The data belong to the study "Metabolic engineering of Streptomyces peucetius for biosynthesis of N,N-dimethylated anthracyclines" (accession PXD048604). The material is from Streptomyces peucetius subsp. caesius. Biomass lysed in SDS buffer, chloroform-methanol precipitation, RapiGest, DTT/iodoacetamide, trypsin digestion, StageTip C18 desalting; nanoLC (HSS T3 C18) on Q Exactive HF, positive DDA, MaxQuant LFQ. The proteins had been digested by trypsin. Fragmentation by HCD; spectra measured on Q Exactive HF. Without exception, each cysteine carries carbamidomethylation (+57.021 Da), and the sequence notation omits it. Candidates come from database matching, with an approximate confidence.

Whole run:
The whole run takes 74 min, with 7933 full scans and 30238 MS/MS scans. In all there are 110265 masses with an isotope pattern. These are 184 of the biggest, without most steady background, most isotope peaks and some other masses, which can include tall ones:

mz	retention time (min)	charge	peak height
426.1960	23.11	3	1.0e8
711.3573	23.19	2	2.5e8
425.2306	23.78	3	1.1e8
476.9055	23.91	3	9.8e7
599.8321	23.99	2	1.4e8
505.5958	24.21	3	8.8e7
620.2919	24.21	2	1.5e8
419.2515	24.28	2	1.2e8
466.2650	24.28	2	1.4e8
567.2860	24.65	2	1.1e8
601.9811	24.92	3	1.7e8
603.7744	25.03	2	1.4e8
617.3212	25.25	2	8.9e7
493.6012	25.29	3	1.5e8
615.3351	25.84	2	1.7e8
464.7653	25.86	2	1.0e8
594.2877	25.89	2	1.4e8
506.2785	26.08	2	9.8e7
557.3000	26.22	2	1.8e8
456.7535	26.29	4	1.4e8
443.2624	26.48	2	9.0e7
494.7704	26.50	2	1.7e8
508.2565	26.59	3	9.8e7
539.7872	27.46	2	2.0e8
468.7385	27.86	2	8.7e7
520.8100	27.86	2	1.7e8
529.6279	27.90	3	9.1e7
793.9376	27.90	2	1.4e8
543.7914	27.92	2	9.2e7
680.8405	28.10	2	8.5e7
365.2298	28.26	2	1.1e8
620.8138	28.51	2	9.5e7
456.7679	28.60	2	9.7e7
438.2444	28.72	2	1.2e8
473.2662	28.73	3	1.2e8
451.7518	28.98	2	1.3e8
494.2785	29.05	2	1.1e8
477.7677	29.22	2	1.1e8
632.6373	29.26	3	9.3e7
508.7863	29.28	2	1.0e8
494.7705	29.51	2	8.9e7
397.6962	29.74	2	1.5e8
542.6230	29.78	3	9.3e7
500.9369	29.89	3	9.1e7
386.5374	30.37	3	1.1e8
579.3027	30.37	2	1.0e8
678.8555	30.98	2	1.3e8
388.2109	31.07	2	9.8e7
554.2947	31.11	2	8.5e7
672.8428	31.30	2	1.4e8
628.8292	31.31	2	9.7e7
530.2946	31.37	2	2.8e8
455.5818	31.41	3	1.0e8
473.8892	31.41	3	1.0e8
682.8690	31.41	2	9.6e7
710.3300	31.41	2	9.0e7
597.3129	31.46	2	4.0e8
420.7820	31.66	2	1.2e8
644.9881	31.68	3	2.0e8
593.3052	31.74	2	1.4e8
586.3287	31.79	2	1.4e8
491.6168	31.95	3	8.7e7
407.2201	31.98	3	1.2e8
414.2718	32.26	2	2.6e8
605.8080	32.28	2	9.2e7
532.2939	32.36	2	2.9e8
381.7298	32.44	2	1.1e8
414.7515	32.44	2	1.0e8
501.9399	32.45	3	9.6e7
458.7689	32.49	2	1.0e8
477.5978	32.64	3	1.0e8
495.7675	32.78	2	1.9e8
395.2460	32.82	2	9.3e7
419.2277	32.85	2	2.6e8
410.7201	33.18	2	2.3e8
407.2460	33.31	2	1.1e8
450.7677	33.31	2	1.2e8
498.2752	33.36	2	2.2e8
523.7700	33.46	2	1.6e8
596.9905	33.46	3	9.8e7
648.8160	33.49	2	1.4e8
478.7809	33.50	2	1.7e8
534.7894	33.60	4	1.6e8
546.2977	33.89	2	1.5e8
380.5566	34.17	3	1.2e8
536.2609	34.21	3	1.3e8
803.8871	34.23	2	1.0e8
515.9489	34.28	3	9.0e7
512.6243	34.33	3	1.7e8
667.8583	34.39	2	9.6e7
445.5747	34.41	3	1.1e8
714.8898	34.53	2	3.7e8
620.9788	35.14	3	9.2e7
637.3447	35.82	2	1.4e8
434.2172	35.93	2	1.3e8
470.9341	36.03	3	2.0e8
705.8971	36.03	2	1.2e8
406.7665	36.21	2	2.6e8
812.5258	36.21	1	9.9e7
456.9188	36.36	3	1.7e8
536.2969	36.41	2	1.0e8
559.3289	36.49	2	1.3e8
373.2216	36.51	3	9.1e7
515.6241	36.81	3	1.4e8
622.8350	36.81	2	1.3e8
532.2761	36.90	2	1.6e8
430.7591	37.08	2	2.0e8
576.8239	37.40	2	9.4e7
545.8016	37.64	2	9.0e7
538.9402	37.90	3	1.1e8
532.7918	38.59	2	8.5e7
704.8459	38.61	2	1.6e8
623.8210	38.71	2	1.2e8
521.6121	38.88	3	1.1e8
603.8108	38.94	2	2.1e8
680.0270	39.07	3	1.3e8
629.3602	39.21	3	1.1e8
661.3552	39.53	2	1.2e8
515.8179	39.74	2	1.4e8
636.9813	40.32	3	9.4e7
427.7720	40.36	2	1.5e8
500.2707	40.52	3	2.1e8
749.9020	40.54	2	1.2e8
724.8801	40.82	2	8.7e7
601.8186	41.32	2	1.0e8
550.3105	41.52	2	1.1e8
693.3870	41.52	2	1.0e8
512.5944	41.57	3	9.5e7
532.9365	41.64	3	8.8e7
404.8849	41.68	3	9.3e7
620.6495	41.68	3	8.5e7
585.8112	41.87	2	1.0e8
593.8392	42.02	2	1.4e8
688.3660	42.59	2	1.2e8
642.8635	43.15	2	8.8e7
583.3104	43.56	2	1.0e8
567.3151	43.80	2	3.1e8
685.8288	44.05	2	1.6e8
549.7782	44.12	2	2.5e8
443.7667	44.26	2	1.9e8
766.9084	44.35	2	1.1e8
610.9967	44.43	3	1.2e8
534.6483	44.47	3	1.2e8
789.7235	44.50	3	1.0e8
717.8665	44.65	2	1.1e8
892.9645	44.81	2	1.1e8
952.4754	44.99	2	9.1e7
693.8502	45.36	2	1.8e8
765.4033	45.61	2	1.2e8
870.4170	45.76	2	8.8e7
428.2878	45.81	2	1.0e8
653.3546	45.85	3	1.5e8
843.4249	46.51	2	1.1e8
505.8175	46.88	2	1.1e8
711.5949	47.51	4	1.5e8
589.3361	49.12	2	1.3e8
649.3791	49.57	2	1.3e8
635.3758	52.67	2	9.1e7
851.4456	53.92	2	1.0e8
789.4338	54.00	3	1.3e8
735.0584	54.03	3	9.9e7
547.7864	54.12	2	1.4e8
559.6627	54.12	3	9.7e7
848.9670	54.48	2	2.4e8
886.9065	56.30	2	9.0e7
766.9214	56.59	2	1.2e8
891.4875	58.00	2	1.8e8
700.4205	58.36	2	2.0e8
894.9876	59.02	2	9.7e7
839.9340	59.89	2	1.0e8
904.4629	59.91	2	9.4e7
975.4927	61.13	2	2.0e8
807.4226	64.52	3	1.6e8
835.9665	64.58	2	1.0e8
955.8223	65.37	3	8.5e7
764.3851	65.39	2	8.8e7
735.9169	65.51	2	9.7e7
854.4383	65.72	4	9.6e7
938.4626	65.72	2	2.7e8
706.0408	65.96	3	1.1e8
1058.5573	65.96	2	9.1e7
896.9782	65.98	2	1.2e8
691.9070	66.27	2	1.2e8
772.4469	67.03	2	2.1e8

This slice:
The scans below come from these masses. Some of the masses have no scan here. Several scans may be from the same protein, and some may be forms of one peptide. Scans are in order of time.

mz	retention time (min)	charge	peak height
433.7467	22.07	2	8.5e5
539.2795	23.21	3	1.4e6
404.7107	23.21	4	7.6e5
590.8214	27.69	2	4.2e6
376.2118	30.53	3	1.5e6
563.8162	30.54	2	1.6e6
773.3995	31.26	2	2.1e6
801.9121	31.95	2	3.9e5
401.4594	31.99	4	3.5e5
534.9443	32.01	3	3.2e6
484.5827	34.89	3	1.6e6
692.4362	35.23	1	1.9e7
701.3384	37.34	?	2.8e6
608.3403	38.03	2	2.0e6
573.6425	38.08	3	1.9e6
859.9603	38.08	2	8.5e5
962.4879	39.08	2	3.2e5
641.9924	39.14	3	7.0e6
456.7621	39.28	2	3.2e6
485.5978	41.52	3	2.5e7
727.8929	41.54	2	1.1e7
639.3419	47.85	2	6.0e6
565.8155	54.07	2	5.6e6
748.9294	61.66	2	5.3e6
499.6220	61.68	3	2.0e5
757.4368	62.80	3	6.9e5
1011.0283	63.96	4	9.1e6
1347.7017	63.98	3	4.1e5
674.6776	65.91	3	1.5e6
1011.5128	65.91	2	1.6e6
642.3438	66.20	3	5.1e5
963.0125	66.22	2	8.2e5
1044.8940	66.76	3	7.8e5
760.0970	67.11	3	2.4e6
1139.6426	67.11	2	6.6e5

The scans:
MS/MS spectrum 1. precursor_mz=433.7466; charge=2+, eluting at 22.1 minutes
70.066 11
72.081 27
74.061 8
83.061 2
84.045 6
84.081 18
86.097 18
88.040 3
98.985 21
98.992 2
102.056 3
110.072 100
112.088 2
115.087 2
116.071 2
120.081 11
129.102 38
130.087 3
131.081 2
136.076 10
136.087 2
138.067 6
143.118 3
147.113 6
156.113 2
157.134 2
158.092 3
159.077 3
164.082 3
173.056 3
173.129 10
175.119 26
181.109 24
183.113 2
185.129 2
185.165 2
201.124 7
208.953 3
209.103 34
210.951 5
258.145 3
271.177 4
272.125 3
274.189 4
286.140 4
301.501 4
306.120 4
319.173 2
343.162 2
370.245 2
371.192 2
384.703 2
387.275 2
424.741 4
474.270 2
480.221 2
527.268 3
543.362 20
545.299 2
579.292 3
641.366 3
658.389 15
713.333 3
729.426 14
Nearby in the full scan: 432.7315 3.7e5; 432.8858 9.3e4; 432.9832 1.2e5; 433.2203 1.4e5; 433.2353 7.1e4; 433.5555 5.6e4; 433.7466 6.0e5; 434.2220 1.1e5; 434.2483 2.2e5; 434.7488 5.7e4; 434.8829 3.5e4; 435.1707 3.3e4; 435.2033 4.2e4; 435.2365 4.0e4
Peak identities:
ion	m/z
y1 +R	175.119
y3 +VL	387.275
y5 +GV	543.362
y6 +D	658.389
y7 +A	729.426
b2 +HA	209.103
b5 +DGV	480.221
b6 +V	579.292
y1-NH3	158.092
y2-NH3	271.177
y3-NH3	370.245
y6-NH3	641.366
b3-H2O	306.120
a2	181.109
precursor-H2O++	424.741
int. DG	173.056
int. DGV	272.125
int. ADGV	343.162
int. DGVV	371.192
immonium V	72.081
immonium L/I	86.097
immonium D	88.040
immonium H	110.072
immonium R-NH3	112.088
Proposed sequence: HADGVVLR
Match confidence: 0.99
Not ruled out: n/a
From: Amidase (OGH68_12845, A0ABY6I5K7)

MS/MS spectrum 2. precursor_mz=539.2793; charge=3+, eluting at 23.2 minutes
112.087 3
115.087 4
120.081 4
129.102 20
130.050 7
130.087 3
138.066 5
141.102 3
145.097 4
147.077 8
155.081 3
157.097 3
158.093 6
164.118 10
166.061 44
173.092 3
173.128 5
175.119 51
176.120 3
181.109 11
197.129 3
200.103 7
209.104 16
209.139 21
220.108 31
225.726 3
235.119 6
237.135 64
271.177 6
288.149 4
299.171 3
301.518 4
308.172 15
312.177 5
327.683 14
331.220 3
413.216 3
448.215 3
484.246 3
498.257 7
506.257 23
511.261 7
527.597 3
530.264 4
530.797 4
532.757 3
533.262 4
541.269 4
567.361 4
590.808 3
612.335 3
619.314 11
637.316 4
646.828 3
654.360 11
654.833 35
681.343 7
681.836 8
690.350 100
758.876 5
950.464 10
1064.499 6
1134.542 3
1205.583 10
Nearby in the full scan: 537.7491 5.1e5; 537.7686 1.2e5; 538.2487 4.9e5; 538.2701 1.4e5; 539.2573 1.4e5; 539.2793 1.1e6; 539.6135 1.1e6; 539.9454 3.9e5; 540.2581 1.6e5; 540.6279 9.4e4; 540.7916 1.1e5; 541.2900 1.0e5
Peak identities:
ion	m/z
y1 +R	175.119
y2 +H	312.177
y3 +W	498.257
y4 +R	654.360
y4++	327.683
y7++ +PTD	484.246
y8++ +N	541.269
y9++ +V	590.808
y10++ +G	619.314
y11++ +A	654.833
y12++ +A	690.350
y13++ +H	758.876
y13+++	506.257
b2 +VH	237.135
b3 +A	308.172
y1-NH3	158.093
y7-NH3	950.464
y8-NH3	1064.499
y8-NH3++	532.757
y12-H2O++	681.343
y12-NH3++	681.836
a2	209.139
int. GV-CO	129.102
int. GV	157.097
int. HA-CO	181.109
int. AAG	200.103
int. HA	209.104
int. AAGV	299.171
immonium R-NH3	112.087
y8-NH3++ isotope	533.262
Proposed sequence: VHAAGVNPTDRWHR
Match confidence: 0.99
Not ruled out: n/a

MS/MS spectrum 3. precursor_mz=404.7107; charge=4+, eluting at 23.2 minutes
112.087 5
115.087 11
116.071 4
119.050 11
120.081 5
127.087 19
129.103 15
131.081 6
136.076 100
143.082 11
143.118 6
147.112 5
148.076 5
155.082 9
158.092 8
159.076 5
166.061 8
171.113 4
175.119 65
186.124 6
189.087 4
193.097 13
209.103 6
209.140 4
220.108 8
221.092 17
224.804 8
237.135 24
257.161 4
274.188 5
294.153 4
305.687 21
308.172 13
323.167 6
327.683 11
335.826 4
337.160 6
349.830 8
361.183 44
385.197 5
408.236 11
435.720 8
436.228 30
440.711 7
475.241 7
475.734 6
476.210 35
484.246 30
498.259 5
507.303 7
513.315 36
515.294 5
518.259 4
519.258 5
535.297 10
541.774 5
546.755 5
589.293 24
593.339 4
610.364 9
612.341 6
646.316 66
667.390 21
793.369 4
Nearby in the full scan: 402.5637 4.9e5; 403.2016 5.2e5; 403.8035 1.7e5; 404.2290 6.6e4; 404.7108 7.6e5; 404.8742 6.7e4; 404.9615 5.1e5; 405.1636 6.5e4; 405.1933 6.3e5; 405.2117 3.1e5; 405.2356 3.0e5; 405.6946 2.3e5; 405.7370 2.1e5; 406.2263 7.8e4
The same neutral mass as scan 2, at another charge and at about the same time. Shared peaks include that scan's b2, b3, y1, y3, y4++ and y7++.
Peak identities:
ion	m/z
y1 +R	175.119
y3 +WH	498.259
y4++ +R	327.683
y5++ +D	385.197
y6++ +T	435.720
y7++ +P	484.246
y7+++	323.167
y8+++ +N	361.183
b2 +VH	237.135
b3 +A	308.172
b5 +AG	436.228
b6 +V	535.297
y1-NH3	158.092
y7-H2O++	475.241
y7-NH3++	475.734
y11-NH3++	646.316
a2	209.140
a5	408.236
a6	507.303
int. HAAG	337.160
immonium R-NH3	112.087
Proposed sequence: VHAAGVNPTDRWHR
Match confidence: 0.99
Not ruled out: n/a

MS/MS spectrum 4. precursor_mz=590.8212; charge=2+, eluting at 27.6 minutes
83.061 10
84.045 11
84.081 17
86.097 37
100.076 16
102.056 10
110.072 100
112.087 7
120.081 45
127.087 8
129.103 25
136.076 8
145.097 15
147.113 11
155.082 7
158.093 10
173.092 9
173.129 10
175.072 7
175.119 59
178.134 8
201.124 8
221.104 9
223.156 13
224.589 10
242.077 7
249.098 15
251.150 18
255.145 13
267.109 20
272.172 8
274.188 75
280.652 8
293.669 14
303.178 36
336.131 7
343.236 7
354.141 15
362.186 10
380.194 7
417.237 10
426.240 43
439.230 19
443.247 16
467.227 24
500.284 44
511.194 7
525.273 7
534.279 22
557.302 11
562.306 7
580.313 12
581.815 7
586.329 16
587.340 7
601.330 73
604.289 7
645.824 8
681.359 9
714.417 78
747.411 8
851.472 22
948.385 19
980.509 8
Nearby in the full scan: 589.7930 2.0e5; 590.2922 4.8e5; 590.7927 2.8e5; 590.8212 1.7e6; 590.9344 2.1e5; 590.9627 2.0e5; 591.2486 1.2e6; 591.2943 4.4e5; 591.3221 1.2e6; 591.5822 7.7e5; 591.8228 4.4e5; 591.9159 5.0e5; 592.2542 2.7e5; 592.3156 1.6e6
Peak identities:
ion	m/z
y1 +R	175.119
y2 +V	274.188
y4 +PE	500.284
y5 +T	601.330
y6 +L	714.417
y7 +H	851.472
y7++	426.240
y8 +E	980.509
y9++ +S	534.279
b2 +IS	201.124
b4 +EH	467.227
b5 +L	580.313
b6 +T	681.359
y1-NH3	158.093
y7-H2O++	417.237
y9-H2O++	525.273
b5-H2O	562.306
a2	173.129
a4	439.230
precursor-H2O++	581.815
int. HL-CO	223.156
int. EH-H2O	249.098
int. HL	251.150
int. EH	267.109
int. SEH-H2O	336.131
int. SEH	354.141
int. EHL	380.194
immonium E-H2O	84.045
immonium L/I	86.097
immonium E	102.056
immonium H	110.072
immonium R-NH3	112.087
Proposed sequence: ISEHLTPEVR
Match confidence: 0.99
Not ruled out: n/a
From: Argininosuccinate lyase (argH, A0ABY6I2E9)

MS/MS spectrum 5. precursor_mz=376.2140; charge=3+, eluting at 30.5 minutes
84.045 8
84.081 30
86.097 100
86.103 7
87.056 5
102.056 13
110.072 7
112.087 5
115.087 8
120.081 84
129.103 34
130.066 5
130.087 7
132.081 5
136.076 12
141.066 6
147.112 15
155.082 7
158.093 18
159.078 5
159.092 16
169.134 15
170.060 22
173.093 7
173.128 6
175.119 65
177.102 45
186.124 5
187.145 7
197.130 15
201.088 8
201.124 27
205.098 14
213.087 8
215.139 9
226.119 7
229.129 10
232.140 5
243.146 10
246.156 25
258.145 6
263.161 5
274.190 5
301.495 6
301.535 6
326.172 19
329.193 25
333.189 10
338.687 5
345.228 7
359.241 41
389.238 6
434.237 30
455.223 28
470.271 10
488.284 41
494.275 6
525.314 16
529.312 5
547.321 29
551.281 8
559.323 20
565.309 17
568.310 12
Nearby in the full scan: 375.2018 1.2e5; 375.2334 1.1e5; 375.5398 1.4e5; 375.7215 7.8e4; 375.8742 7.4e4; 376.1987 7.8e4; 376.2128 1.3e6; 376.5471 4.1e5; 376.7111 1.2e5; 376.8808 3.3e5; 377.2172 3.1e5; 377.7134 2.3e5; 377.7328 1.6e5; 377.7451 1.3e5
Peak identities:
ion	m/z
y1 +R	175.119
y2 +A	246.156
y3 +L	359.241
y4 +E	488.284
y5 +A	559.323
b2 +KN	243.146
b4 +PD	455.223
b5 +I	568.310
y1-NH3	158.093
y2-NH3	229.129
y4-H2O	470.271
y8-NH3++	434.237
b2-NH3	226.119
b5-NH3	551.281
int. PDI	326.172
immonium E-H2O	84.045
immonium K-NH3	84.081
immonium L/I	86.097
immonium N	87.056
immonium E	102.056
immonium R-NH3	112.087
Proposed sequence: KNPDIAELAR
Match confidence: 0.99
Not ruled out: n/a
From: Argininosuccinate lyase (argH, A0ABY6I2E9)

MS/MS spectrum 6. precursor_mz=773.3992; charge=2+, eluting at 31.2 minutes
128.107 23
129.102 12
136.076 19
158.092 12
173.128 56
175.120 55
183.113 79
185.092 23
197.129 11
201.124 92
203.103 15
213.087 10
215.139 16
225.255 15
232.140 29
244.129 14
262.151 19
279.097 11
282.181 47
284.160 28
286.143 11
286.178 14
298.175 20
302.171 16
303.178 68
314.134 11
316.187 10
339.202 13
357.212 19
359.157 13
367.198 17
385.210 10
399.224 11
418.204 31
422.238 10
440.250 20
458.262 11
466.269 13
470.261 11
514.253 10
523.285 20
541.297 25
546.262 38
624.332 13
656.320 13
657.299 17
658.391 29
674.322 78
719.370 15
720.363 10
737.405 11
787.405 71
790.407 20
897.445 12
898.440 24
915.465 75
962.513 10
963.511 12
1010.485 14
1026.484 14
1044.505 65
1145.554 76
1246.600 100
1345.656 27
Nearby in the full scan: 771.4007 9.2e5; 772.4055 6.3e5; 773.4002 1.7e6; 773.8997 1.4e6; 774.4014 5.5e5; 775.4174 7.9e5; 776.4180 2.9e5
Peak identities:
ion	m/z
y1 +R	175.120
y2 +G	232.140
y3 +A	303.178
y4 +D	418.204
y5 +Q	546.262
y6 +Q	674.322
y7 +L	787.405
y8 +Q	915.465
y9 +E	1044.505
y10 +T	1145.554
y11 +T	1246.600
b2 +VT	201.124
y1-NH3	158.092
y6-NH3	657.299
y8-H2O	897.445
y8-NH3	898.440
b2-H2O	183.113
b3-H2O	282.181
a2	173.128
int. TT-H2O	185.092
int. TT	203.103
int. TVT-H2O	284.160
int. TVT	302.171
int. TEQ	359.157
Proposed sequence: VTVTTEQLQQDAGR
Match confidence: 0.99
Not ruled out: n/a

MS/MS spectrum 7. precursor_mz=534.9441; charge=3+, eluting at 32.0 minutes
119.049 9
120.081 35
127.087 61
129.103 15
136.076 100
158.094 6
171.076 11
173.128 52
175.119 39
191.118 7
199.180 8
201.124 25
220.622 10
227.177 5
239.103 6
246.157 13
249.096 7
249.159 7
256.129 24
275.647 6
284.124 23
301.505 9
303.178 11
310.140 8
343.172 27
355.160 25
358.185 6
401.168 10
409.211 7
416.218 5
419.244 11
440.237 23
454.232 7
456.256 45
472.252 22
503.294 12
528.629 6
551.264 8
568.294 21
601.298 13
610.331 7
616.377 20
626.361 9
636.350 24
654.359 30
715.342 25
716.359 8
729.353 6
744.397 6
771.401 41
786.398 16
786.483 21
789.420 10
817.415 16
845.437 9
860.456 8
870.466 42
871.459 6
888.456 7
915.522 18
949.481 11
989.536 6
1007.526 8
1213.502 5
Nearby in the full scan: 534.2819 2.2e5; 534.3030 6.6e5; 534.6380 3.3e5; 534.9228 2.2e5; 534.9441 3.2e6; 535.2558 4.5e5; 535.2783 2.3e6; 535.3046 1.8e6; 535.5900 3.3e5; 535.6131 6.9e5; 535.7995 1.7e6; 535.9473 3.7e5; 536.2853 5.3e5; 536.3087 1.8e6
Peak identities:
ion	m/z
y1 +R	175.119
y2 +Q	303.178
y3 +H	440.237
y3++	220.622
y4 +Q	568.294
y5++ +F	358.185
y6 +A	786.398
b3 +RAD	343.172
b4 +L	456.256
b6 +PT	654.359
b7 +Y	817.415
b7++	409.211
b8 +A	888.456
y1-NH3	158.094
y4-NH3	551.264
y12-NH3++	715.342
b6-H2O	636.350
a6	626.361
a7	789.420
a8	860.456
immonium F	120.081
immonium Y	136.076
Proposed sequence: RADLPTYAFQHQR
Match confidence: 0.99
Not ruled out: n/a

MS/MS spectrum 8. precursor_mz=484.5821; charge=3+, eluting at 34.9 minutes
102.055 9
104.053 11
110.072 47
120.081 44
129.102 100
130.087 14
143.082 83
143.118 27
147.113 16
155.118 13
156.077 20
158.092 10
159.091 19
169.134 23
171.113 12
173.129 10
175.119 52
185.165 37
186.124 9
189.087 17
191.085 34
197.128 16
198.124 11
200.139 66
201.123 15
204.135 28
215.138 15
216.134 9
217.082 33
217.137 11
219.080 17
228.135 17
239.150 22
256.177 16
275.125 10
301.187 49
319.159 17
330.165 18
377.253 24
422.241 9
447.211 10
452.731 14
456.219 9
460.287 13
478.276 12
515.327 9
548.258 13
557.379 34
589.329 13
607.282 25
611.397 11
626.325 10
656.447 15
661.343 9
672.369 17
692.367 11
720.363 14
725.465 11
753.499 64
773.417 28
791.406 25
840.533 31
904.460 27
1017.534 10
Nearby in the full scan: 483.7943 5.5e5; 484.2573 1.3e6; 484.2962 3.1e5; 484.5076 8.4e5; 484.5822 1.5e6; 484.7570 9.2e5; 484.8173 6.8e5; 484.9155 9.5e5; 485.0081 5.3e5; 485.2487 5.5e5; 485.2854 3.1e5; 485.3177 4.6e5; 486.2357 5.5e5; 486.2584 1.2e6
Peak identities:
ion	m/z
y1 +H	156.077
y4 +GPH	447.211
y5 +T	548.258
y6 +L	661.343
b5	607.282
b6 +L	720.363
b7 +A	791.406
y2-H2O	275.125
immonium E	102.055
immonium H	110.072
immonium F	120.081
Proposed sequence: SRSEFLALTGPHH
Match confidence: 0.90
Not ruled out: n/a

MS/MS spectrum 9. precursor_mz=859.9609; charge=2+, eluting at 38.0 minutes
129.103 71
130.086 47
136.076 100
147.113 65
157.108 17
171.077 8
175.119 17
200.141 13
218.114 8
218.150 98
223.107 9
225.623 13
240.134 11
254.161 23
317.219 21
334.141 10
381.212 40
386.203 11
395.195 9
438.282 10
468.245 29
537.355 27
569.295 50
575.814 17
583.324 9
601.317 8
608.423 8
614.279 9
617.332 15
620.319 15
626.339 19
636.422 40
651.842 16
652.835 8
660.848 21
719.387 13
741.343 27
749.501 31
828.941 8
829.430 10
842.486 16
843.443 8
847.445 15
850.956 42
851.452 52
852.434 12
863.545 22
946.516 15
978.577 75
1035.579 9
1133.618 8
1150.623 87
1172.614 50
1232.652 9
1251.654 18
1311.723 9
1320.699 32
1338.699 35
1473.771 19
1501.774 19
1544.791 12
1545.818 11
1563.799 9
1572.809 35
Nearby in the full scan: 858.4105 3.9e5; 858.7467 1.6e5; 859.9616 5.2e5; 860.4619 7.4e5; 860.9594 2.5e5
Peak identities:
ion	m/z
y1 +K	147.113
y2 +A	218.150
y3 +Y	381.212
y4 +S	468.245
y5 +T	569.295
y7 +GD	741.343
b2 +RP	254.161
b4 +AL	438.282
b5 +V	537.355
b6 +V	636.422
b7 +L	749.501
b8 +N	863.545
b9 +D	978.577
b10 +G	1035.579
b11 +D	1150.623
b11++	575.814
b12 +T	1251.654
b12++	626.339
b13 +S	1338.699
b14 +Y	1501.774
b15 +A	1572.809
y1-H2O	129.103
y1-NH3	130.086
y2-H2O	200.141
y15-H2O	1544.791
b12-H2O++	617.332
b13-H2O	1320.699
b13-H2O++	660.848
a6	608.423
a14	1473.771
precursor-H2O++	850.956
precursor-NH3++	851.452
immonium Y	136.076
Proposed sequence: RPALVVLNDGDTSYAK
Match confidence: 0.99
Not ruled out: n/a

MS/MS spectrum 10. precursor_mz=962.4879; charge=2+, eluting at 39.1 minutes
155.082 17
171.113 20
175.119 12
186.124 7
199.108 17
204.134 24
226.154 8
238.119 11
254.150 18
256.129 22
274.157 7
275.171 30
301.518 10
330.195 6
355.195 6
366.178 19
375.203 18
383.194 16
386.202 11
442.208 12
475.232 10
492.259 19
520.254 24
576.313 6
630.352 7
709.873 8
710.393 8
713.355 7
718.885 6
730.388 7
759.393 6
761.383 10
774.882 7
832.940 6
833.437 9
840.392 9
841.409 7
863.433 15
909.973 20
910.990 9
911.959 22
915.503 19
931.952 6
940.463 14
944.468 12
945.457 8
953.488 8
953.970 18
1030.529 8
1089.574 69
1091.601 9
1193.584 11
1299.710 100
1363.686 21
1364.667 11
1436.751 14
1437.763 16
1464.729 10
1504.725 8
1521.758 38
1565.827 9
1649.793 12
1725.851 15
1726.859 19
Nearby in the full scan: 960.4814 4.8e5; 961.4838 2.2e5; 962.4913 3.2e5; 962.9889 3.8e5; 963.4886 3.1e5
Peak identities:
ion	m/z
y2 +GK	204.134
y3 +A	275.171
y7	630.352
y8 +E	759.393
y9 +R	915.503
y10 +D	1030.529
y11 +Y	1193.584
y13 +GL	1363.686
y14 +T	1464.729
y17 +GFG	1725.851
y17++	863.433
y18++ +P	911.959
b2 +TP	199.108
b3 +G	256.129
b15	1521.758
b15++	761.383
b16 +Q	1649.793
y2-H2O	186.124
y4-NH3	386.202
b3-H2O	238.119
b5-H2O	442.208
b8-H2O	713.355
b15-NH3	1504.725
a2	171.113
precursor-H2O++	953.488
precursor-NH3++	953.970
y17 isotope	1726.859
Proposed sequence: TPGFGTGLYDREGGLQAGK
Match confidence: 0.99
Not ruled out: n/a

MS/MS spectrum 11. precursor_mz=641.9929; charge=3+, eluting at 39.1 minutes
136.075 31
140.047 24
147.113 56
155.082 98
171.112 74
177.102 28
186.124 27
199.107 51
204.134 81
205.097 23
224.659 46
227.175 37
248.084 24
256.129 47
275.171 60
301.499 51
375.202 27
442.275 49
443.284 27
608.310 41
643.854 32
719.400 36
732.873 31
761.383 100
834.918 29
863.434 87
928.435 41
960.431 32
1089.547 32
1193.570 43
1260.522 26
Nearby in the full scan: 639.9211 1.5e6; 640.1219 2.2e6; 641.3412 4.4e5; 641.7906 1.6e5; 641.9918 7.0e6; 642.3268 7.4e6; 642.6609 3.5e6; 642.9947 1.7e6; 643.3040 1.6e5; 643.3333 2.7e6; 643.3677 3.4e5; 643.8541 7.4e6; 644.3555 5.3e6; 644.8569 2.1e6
The same neutral mass as scan 10, at another charge and at about the same time. The peaks in common include scan 10's b2, b3, y2, y3 and y17++.
Peak identities:
ion	m/z
y1 +K	147.113
y2 +G	204.134
y3 +A	275.171
y14++	732.873
y16++ +FG	834.918
y17++ +G	863.434
y18+++ +P	608.310
b2 +TP	199.107
b3 +G	256.129
y2-H2O	186.124
a2	171.112
int. PG	155.082
int. GF-CO	177.102
int. GF	205.097
immonium Y	136.075
Proposed sequence: TPGFGTGLYDREGGLQAGK
Match confidence: 0.90
Not ruled out: n/a

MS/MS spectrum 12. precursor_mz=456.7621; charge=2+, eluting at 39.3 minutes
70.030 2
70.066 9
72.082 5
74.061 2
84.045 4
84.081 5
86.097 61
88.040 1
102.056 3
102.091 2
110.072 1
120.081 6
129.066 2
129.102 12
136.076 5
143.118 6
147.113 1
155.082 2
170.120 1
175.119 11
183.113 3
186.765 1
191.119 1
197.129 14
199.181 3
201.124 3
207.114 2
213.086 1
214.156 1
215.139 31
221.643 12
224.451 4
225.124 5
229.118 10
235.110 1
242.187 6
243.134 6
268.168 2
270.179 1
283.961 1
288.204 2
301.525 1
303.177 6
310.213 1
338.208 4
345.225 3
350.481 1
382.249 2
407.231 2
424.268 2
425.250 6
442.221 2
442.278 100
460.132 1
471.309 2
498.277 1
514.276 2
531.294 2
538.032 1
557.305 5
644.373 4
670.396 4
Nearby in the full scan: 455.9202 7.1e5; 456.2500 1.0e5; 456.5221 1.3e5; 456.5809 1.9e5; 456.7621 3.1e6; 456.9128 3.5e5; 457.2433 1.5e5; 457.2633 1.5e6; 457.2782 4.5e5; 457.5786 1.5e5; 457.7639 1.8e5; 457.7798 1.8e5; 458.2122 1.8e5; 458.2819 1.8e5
Peak identities:
ion	m/z
y1 +R	175.119
y2 +L	288.204
y3 +G	345.225
y4 +P	442.278
y4++	221.643
y5 +D	557.305
b2 +EL	243.134
y4-H2O	424.268
y4-NH3	425.250
b2-H2O	225.124
b3-H2O	338.208
a1	102.056
a2	215.139
int. PG	155.082
int. LD-CO	201.124
int. DP	213.086
int. LD	229.118
int. PGL	268.168
immonium P	70.066
immonium E-H2O	84.045
immonium L/I	86.097
immonium D	88.040
Proposed sequence: ELLDPGLR
Match confidence: 0.99
Not ruled out: n/a
From: Amidase (OGH68_12845, A0ABY6I5K7)

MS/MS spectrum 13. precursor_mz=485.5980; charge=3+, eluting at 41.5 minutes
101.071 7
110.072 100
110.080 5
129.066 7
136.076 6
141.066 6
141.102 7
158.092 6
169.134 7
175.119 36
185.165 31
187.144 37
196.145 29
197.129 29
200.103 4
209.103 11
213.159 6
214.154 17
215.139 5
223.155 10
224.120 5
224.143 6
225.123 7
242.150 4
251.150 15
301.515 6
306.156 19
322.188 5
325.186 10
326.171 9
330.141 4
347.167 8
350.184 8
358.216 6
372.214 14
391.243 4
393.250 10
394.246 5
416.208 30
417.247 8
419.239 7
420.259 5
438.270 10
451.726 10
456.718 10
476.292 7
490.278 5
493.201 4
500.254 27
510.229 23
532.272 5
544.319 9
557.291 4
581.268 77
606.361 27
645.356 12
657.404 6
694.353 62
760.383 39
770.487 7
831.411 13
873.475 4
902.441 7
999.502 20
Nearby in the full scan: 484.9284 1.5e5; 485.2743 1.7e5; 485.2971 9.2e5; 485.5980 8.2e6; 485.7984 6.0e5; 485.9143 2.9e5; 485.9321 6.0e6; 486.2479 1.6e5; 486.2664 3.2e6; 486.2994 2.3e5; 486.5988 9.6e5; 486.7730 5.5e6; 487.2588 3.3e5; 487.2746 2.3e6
Peak identities:
ion	m/z
y1 +R	175.119
y3 +GD	347.167
y4 +Y	510.229
y5 +A	581.268
y6 +L	694.353
y7 +H	831.411
y7++	416.208
y8 +A	902.441
y8++	451.726
y9 +P	999.502
y9++	500.254
b2 +QL	242.150
y1-NH3	158.092
y3-NH3	330.141
y4-NH3	493.201
b2-NH3	225.123
b3-H2O	325.186
b3-NH3	326.171
b4-H2O	438.270
b6-H2O	606.361
b7-H2O++	372.214
a1	101.071
a2	214.154
int. LT-CO	187.144
int. LT-H2O	197.129
int. AH	209.103
int. LT	215.139
int. HL-CO	223.155
int. HL	251.150
int. PAH	306.156
int. AHL	322.188
int. IPAH	419.239
int. PAHLA	490.278
immonium H	110.072
immonium Y	136.076
Proposed sequence: QLTIPAHLAYGDR
Match confidence: 0.99
Not ruled out: n/a

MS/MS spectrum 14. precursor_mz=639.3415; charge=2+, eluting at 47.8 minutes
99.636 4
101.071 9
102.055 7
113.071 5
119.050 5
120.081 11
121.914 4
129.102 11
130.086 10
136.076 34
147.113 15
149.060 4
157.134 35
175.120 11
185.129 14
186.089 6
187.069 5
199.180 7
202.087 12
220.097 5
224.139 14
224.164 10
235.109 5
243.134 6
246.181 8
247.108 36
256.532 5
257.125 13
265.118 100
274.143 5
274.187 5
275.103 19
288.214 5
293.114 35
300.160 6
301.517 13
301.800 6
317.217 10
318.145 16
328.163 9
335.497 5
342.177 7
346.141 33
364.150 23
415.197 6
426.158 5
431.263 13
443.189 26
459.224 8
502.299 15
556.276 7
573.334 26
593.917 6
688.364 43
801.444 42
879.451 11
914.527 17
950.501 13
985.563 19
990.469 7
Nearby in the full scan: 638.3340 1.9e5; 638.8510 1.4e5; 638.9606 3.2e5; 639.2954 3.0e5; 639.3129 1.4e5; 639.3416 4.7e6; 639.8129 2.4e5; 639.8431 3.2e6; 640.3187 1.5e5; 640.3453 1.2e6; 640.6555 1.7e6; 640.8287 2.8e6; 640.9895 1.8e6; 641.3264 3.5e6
Peak identities:
ion	m/z
y1 +K	147.113
y2 +V	246.181
y3 +A	317.217
y4 +N	431.263
y5 +A	502.299
y6 +A	573.334
y7 +D	688.364
y8 +L	801.444
y9 +L	914.527
y10 +A	985.563
b2 +EY	293.114
b3 +A	364.150
y1-H2O	129.102
y1-NH3	130.086
b2-H2O	275.103
b3-H2O	346.141
b4-H2O	459.224
a1	102.055
a2	265.118
int. AL-CO	157.134
int. AL	185.129
int. AN	186.089
int. YA	235.109
int. AAN	257.125
int. AANA	328.163
immonium Y	136.076
Proposed sequence: EYALLDAANAVK
Match confidence: 0.99
Not ruled out: n/a

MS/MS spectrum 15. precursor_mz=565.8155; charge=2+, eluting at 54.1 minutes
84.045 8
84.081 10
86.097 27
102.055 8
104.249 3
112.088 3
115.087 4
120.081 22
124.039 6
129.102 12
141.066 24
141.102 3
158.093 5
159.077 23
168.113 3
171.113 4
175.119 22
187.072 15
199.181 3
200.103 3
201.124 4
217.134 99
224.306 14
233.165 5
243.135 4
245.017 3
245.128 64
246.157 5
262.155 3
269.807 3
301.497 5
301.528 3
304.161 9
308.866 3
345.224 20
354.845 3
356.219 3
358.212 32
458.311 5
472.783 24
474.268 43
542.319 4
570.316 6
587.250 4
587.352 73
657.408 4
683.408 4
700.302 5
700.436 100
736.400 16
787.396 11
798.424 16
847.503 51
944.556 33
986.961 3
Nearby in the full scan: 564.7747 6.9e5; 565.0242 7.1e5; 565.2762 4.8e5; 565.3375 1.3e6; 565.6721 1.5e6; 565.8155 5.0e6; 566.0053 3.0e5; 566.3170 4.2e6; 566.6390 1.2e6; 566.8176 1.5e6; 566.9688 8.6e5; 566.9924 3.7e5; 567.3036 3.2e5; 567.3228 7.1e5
Peak identities:
ion	m/z
y1 +R	175.119
y2 +A	246.157
y3 +V	345.224
y4 +E	474.268
y5 +L	587.352
y6 +L	700.436
y7 +F	847.503
y8 +P	944.556
y8++	472.783
b2 +GE	187.072
y1-NH3	158.093
y6-NH3	683.408
a2	159.077
int. VA	171.113
int. PF-CO	217.134
int. LE	243.135
int. PF	245.128
int. LLE	356.219
int. PFL	358.212
immonium E-H2O	84.045
immonium L/I	86.097
immonium E	102.055
immonium R-NH3	112.088
immonium F	120.081
Proposed sequence: GEPFLLEVAR
Match confidence: 0.99
Not ruled out: n/a

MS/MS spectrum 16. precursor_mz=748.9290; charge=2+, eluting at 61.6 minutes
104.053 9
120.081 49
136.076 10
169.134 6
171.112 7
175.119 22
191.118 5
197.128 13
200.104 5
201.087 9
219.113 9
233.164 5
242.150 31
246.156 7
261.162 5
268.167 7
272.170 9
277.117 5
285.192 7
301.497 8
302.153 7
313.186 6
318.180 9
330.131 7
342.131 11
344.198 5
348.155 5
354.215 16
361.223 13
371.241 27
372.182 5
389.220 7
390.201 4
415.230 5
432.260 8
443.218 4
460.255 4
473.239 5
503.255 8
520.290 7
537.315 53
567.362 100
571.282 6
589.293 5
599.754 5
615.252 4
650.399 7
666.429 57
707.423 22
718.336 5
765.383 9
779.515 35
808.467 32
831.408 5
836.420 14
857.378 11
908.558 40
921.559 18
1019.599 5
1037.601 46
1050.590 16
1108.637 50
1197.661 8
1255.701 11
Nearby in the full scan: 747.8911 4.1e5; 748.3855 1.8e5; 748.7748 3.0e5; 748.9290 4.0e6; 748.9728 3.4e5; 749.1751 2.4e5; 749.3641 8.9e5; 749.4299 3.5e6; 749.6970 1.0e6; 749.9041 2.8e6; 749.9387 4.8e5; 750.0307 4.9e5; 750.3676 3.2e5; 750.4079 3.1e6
Peak identities:
ion	m/z
y1 +R	175.119
y3 +PV	371.241
y5 +PV	567.362
y6 +V	666.429
y7 +I	779.515
y8 +E	908.558
y9 +E	1037.601
y10 +A	1108.637
y11 +F	1255.701
b3 +AGL	242.150
b4 +F	389.220
b5 +A	460.255
b6 +E	589.293
b7 +E	718.336
y3-NH3	354.215
b6-H2O	571.282
a4	361.223
a5	432.260
int. VP-CO	169.134
int. FA-CO	191.118
int. VP	197.128
int. AE	201.087
int. FA	219.113
int. LF-CO	233.164
int. LF	261.162
int. GLF	318.180
int. AEE	330.131
int. FAE	348.155
immonium F	120.081
Proposed sequence: AGLFAEEIVPVPVR
Match confidence: 0.99
Not ruled out: n/a
Probable co-eluting peptide: LGMFELTGLPPAPR (2+), giving b2 171.112, y2 272.170, b3 302.153, y5 537.315, y6 650.399, y7 707.423, y8 808.467, y10 1050.590, y11 1197.661

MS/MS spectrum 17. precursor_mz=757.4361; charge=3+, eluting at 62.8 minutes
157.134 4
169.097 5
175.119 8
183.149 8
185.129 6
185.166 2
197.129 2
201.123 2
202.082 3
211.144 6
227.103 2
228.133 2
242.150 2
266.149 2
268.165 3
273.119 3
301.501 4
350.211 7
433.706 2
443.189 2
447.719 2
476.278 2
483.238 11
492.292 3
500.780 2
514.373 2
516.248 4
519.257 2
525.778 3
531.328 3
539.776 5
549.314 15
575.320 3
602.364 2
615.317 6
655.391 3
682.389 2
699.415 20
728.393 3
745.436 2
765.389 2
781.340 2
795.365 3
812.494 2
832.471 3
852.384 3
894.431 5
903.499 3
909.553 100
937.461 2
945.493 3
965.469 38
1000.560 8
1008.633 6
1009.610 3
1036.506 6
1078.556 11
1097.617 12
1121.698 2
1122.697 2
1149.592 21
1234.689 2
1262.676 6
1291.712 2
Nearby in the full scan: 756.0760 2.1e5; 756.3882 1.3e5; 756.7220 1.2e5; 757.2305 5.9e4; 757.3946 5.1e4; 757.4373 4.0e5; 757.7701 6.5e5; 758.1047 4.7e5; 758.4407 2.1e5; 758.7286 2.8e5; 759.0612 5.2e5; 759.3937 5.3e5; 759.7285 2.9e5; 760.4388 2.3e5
Peak identities:
ion	m/z
y1 +R	175.119
y5	531.328
y6 +A	602.364
y7 +P	699.415
y7++	350.211
y8 +L	812.494
y9 +P	909.553
y11 +LV	1121.698
b2 +IA	185.129
b5 +VAH	492.292
b8 +TGD	765.389
b9 +E	894.431
b9++	447.719
b10 +A	965.469
b10++	483.238
b11 +I	1078.556
b11++	539.776
b12 +A	1149.592
b13 +L	1262.676
y7-NH3	682.389
a2	157.134
int. PA	169.097
int. PL-CO	183.149
int. VP	197.129
int. SL	201.123
int. PL	211.144
int. AVA	242.150
int. PAV	268.165
y11 isotope	1122.697
Proposed sequence: IAVAHTGDEAIALVPLPAVSLGR
Match confidence: 0.99
Not ruled out: n/a

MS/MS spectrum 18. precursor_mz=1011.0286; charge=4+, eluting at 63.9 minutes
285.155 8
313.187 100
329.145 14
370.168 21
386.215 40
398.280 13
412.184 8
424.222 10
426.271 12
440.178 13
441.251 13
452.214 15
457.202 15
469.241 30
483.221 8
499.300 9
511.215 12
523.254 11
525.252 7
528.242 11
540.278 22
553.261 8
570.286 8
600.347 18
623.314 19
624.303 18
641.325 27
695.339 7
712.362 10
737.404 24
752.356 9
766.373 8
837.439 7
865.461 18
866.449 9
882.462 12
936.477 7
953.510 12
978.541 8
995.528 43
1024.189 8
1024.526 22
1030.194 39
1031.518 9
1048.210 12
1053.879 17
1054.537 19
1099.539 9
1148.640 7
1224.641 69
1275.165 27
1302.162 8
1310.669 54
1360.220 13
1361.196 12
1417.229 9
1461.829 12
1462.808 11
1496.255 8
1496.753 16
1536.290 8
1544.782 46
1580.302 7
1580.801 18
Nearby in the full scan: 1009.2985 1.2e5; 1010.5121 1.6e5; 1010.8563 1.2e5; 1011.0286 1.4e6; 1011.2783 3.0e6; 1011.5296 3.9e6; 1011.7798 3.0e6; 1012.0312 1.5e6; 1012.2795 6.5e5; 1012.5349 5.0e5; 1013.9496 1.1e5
Peak identities:
ion	m/z
y3 +PNR	386.215
y4 +I	499.300
y5 +T	600.347
y6 +H	737.404
y7 +Q	865.461
y8 +L	978.541
y10 +GL	1148.640
y13 +ELA	1461.829
y18++	995.528
y22++	1224.641
y23++ +T	1275.165
y24++ +A	1310.669
y25++ +V	1360.220
y26++ +N	1417.229
y28++ +GT	1496.255
y29++ +P	1544.782
y29+++	1030.194
y30++ +A	1580.302
y30+++	1053.879
b3 +LQA	313.187
b4 +I	426.271
b9	882.462
b10 +A	953.510
y7-H2O++	424.222
y24-NH3++	1302.162
y29-NH3++	1536.290
b8-NH3	766.373
b10-NH3	936.477
int. NVA	285.155
int. DNV	329.145
int. PGTNV	469.241
int. PGTNVA	540.278
y28++ isotope	1496.753
y30++ isotope	1580.801
Proposed sequence: LQAIGADNVAPGTNVATPVFDGAREDELAGLLQHTIPNR
Match confidence: 0.99
Not ruled out: n/a

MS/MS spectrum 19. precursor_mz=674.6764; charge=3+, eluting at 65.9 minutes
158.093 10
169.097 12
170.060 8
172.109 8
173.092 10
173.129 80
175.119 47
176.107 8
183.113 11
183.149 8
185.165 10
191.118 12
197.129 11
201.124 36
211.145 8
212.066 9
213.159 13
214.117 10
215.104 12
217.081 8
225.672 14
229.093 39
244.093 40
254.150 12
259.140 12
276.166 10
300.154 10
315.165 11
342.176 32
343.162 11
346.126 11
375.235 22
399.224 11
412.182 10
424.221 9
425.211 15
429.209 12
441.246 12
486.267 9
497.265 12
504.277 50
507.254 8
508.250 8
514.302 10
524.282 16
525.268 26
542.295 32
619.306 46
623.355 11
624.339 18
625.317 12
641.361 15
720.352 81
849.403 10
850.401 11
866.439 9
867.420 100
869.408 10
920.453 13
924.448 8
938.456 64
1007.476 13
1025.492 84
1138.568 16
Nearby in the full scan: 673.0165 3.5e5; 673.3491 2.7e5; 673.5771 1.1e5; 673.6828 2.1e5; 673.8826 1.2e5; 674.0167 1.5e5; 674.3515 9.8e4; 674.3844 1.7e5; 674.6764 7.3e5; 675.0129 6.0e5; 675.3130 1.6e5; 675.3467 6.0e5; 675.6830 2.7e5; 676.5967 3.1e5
Peak identities:
ion	m/z
y1 +R	175.119
y2 +T	276.166
y3 +V	375.235
y4 +E	504.277
y5 +D	619.306
y6 +T	720.352
y7 +F	867.420
y8 +A	938.456
y9 +S	1025.492
y10 +L	1138.568
b2 +TV	201.124
b3 +N	315.165
b4 +N	429.209
b5 +L	542.295
b6 +V	641.361
y1-NH3	158.093
y2-NH3	259.140
y4-H2O	486.267
y7-H2O	849.403
y7-NH3	850.401
y7-H2O++	425.211
y8-H2O	920.453
y9-H2O	1007.476
b2-H2O	183.113
b4-NH3	412.182
b5-H2O	524.282
b5-NH3	525.268
b6-H2O	623.355
b6-NH3	624.339
b8-H2O	866.439
a2	173.129
a5	514.302
int. LV-CO	185.165
int. LV	213.159
int. VN	214.117
int. VD	215.104
int. TD	217.081
int. NN	229.093
int. DQ	244.093
int. NNL	342.176
int. VDQ	343.162
int. TDE	346.126
int. VNNL	441.246
Proposed sequence: TVNNLVDQLSAFTDEVTR
Match confidence: 0.99
Not ruled out: n/a

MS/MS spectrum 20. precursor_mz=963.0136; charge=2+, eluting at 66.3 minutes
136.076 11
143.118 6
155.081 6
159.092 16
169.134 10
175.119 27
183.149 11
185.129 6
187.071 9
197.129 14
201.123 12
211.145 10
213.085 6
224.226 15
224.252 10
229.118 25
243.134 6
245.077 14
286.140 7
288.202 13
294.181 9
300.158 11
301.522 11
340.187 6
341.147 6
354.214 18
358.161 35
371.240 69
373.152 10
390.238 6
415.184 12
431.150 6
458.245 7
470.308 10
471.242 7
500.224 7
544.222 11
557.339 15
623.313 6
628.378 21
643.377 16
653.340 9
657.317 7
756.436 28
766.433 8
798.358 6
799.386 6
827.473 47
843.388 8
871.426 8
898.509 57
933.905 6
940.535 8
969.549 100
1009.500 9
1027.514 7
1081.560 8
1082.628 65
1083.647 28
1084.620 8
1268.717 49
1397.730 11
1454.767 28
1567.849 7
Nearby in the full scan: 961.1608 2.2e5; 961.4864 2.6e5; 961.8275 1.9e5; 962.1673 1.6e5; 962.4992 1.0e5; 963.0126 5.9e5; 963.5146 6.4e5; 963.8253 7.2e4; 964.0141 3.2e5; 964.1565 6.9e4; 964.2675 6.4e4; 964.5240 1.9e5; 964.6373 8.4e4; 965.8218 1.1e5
Peak identities:
ion	m/z
y1 +R	175.119
y3 +PV	371.240
y4 +V	470.308
y5 +S	557.339
y6 +A	628.378
y7 +Q	756.436
y8 +A	827.473
y9 +A	898.509
y10 +A	969.549
y11 +L	1082.628
y12 +W	1268.717
y14 +GE	1454.767
y15 +L	1567.849
b2 +LD	229.118
b3 +E	358.161
b4 +L	471.242
b7 +GEW	843.388
b9 +LA	1027.514
y3-NH3	354.214
b9-H2O	1009.500
a2	201.123
int. VP-CO	169.134
int. LA	185.129
int. GE	187.071
int. VP	197.129
int. EL	243.134
int. DE	245.077
int. ELG	300.158
int. GEW	373.152
int. DELG	415.184
immonium W	159.092
Proposed sequence: LDELGEWLAAAQASVPVR
Match confidence: 0.99
Not ruled out: n/a

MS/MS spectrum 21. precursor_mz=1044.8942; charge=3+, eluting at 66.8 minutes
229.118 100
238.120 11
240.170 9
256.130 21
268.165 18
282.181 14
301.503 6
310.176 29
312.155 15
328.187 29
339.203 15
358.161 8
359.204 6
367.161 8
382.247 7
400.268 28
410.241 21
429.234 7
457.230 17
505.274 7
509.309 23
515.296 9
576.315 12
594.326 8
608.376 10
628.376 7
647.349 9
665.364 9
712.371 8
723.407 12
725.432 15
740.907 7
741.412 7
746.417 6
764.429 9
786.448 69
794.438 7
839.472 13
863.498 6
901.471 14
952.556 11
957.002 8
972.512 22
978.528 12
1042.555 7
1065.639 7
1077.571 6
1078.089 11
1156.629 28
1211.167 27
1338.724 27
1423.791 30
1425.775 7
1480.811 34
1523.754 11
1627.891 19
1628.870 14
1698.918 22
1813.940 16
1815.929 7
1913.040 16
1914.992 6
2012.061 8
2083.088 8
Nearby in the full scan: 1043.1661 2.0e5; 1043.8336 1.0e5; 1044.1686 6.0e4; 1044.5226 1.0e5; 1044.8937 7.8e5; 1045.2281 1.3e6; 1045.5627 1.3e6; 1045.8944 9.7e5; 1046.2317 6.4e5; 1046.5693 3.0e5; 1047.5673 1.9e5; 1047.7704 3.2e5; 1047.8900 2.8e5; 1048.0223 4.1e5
Peak identities:
ion	m/z
y3 +RPK	400.268
y4 +D	515.296
y5 +L	628.376
y7 +GT	786.448
y8 +D	901.471
y9 +A	972.512
y11 +LA	1156.629
y14 +PGI	1423.791
y15 +G	1480.811
y15++	740.907
y16 +F	1627.891
y17 +A	1698.918
y18 +D	1813.940
y19 +V	1913.040
y19++	957.002
y20 +V	2012.061
y21 +A	2083.088
y22++ +A	1077.571
y25++ +PGL	1211.167
y28++ +PGT	1338.724
b2 +EV	229.118
b3 +V	328.187
b4 +E	457.230
b3-H2O	310.176
a4	429.234
int. PGT-H2O	238.120
int. PGT	256.130
int. PGL	268.165
int. PGLA	339.203
int. PGLAA	410.241
int. PGLAAV	509.309
y15++ isotope	741.412
Proposed sequence: EVVEPGTPGLAAVVDAFGPGILAADGTLDRPK
Match confidence: 0.99
Not ruled out: n/a

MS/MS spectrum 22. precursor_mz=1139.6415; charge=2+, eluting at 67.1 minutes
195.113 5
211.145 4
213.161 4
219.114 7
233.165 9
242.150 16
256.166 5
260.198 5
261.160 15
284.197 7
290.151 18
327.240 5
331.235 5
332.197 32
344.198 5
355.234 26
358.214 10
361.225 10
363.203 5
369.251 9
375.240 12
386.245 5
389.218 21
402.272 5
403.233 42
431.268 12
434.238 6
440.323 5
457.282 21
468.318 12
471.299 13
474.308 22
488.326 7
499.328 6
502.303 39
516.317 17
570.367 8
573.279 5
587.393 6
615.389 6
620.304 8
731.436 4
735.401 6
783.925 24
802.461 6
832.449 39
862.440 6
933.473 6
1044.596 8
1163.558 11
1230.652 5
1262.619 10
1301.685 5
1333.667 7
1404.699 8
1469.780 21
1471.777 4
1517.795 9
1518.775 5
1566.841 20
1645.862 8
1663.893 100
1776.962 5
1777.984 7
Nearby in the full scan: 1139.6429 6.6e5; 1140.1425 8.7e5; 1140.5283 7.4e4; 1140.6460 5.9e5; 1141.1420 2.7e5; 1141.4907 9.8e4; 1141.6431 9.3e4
Peak identities:
ion	m/z
y2 +LK	260.198
y3 +A	331.235
y4 +A	402.272
y7 +TEV	731.436
y8 +A	802.461
y10 +EL	1044.596
y12 +AD	1230.652
y13 +A	1301.685
y15 +PA	1469.780
y15++	735.401
y16 +P	1566.841
y16++	783.925
y17 +P	1663.893
y17++	832.449
y18 +L	1776.962
b2 +LF	261.160
b3 +A	332.197
b4 +A	403.233
b5 +V	502.303
b6 +L	615.389
a2	233.165
a4	375.240
a5	474.308
a6	587.393
int. PP	195.113
int. LP	211.145
int. VL	213.161
int. FA	219.114
int. AAV	242.150
int. AAL	256.166
int. AVL	284.197
int. FAA	290.151
int. AAVL	355.234
int. PPPA	363.203
int. FAAV	389.218
int. PPPAA	434.238
Proposed sequence: LFAAVLPPPAAADELATEVAALK
Match confidence: 0.99
Not ruled out: n/a

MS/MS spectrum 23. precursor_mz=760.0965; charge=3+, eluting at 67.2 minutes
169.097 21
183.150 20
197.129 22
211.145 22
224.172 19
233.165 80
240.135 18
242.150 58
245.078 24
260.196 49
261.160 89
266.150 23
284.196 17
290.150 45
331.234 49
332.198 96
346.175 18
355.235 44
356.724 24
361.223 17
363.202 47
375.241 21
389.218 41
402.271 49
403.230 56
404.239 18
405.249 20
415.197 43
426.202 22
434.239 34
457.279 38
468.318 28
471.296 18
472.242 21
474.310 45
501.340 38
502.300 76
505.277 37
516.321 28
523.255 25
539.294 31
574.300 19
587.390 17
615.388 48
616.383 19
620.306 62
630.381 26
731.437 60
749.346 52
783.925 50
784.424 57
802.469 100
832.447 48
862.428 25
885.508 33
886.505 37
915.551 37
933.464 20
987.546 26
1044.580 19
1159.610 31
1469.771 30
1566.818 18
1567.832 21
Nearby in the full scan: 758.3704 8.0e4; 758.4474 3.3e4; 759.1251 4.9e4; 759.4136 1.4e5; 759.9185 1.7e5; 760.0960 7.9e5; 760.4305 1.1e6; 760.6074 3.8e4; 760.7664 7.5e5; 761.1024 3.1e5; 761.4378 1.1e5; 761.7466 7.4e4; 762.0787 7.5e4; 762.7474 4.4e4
The same neutral mass as scan 22, in a different charge state and at about the same time. The peaks in common include scan 22's y4, y7, y8, y10, y15, y16, y16++ and y17++.
Peak identities:
ion	m/z
y2 +LK	260.196
y3 +A	331.234
y4 +A	402.271
y5 +V	501.340
y6 +E	630.381
y7 +T	731.437
y8 +A	802.469
y9 +L	915.551
y10 +E	1044.580
y11 +D	1159.610
y15	1469.771
y16 +P	1566.818
y16++	783.925
y17++ +P	832.447
b2 +LF	261.160
b3 +A	332.198
b4 +A	403.230
b5 +V	502.300
b6 +L	615.388
a2	233.165
a4	375.241
a5	474.310
a6	587.390
int. PA	169.097
int. LP-CO	183.150
int. LP	211.145
int. PAA	240.135
int. AAV	242.150
int. DE	245.078
int. PPA	266.150
int. AVL	284.196
int. FAA	290.150
int. AAVL	355.235
int. PPPA	363.202
int. FAAV	389.218
int. LPPP	405.249
int. PAAAD	426.202
int. PPPAA	434.239
int. PPPAAA	505.277
int. PPAAAD	523.255
y16++ isotope	784.424
y16 isotope	1567.832
Proposed sequence: LFAAVLPPPAAADELATEVAALK
Match confidence: 0.99
Not ruled out: n/a

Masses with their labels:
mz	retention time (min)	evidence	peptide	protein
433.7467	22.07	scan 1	HADGVVLR	Amidase (A0ABY6I5K7)
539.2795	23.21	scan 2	VHAAGVNPTDRWHR	-
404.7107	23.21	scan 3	VHAAGVNPTDRWHR	-
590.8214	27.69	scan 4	ISEHLTPEVR	argH
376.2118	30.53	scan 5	KNPDIAELAR	argH
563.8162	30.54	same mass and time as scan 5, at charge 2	KNPDIAELAR	argH
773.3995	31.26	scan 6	VTVTTEQLQQDAGR	-
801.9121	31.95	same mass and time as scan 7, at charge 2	RADLPTYAFQHQR	-
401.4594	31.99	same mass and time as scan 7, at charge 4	RADLPTYAFQHQR	-
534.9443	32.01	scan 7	RADLPTYAFQHQR	-
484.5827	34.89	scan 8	SRSEFLALTGPHH	-
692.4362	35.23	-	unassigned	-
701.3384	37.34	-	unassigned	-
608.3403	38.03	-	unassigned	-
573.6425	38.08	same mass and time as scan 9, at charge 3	RPALVVLNDGDTSYAK	-
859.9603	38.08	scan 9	RPALVVLNDGDTSYAK	-
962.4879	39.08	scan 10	TPGFGTGLYDREGGLQAGK	-
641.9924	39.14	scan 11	TPGFGTGLYDREGGLQAGK	-
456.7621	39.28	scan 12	ELLDPGLR	Amidase (A0ABY6I5K7)
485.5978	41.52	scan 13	QLTIPAHLAYGDR	-
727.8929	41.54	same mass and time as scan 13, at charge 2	QLTIPAHLAYGDR	-
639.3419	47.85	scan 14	EYALLDAANAVK	-
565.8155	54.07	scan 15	GEPFLLEVAR	-
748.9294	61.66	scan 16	AGLFAEEIVPVPVR	-
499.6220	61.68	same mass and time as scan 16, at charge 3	AGLFAEEIVPVPVR	-
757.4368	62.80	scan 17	IAVAHTGDEAIALVPLPAVSLGR	-
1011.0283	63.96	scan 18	LQAIGADNVAPGTNVATPVFDGAREDELAGLLQHTIPNR	-
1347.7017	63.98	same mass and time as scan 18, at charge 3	LQAIGADNVAPGTNVATPVFDGAREDELAGLLQHTIPNR	-
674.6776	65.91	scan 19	TVNNLVDQLSAFTDEVTR	-
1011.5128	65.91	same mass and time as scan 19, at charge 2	TVNNLVDQLSAFTDEVTR	-
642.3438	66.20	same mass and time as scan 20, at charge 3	LDELGEWLAAAQASVPVR	-
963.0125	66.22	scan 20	LDELGEWLAAAQASVPVR	-
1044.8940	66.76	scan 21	EVVEPGTPGLAAVVDAFGPGILAADGTLDRPK	-
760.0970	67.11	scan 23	LFAAVLPPPAAADELATEVAALK	-
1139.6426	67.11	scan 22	LFAAVLPPPAAADELATEVAALK	-

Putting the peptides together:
- Scans 1 and 12: 2 peptides of Amidase (OGH68_12845, A0ABY6I5K7). These scans cover residues 331-338 and 441-448 of its 461 residues.
- Scans 4 and 5: 2 peptides of Argininosuccinate lyase (argH, A0ABY6I2E9). These scans cover residues 292-301 and 421-430 of its 476 residues.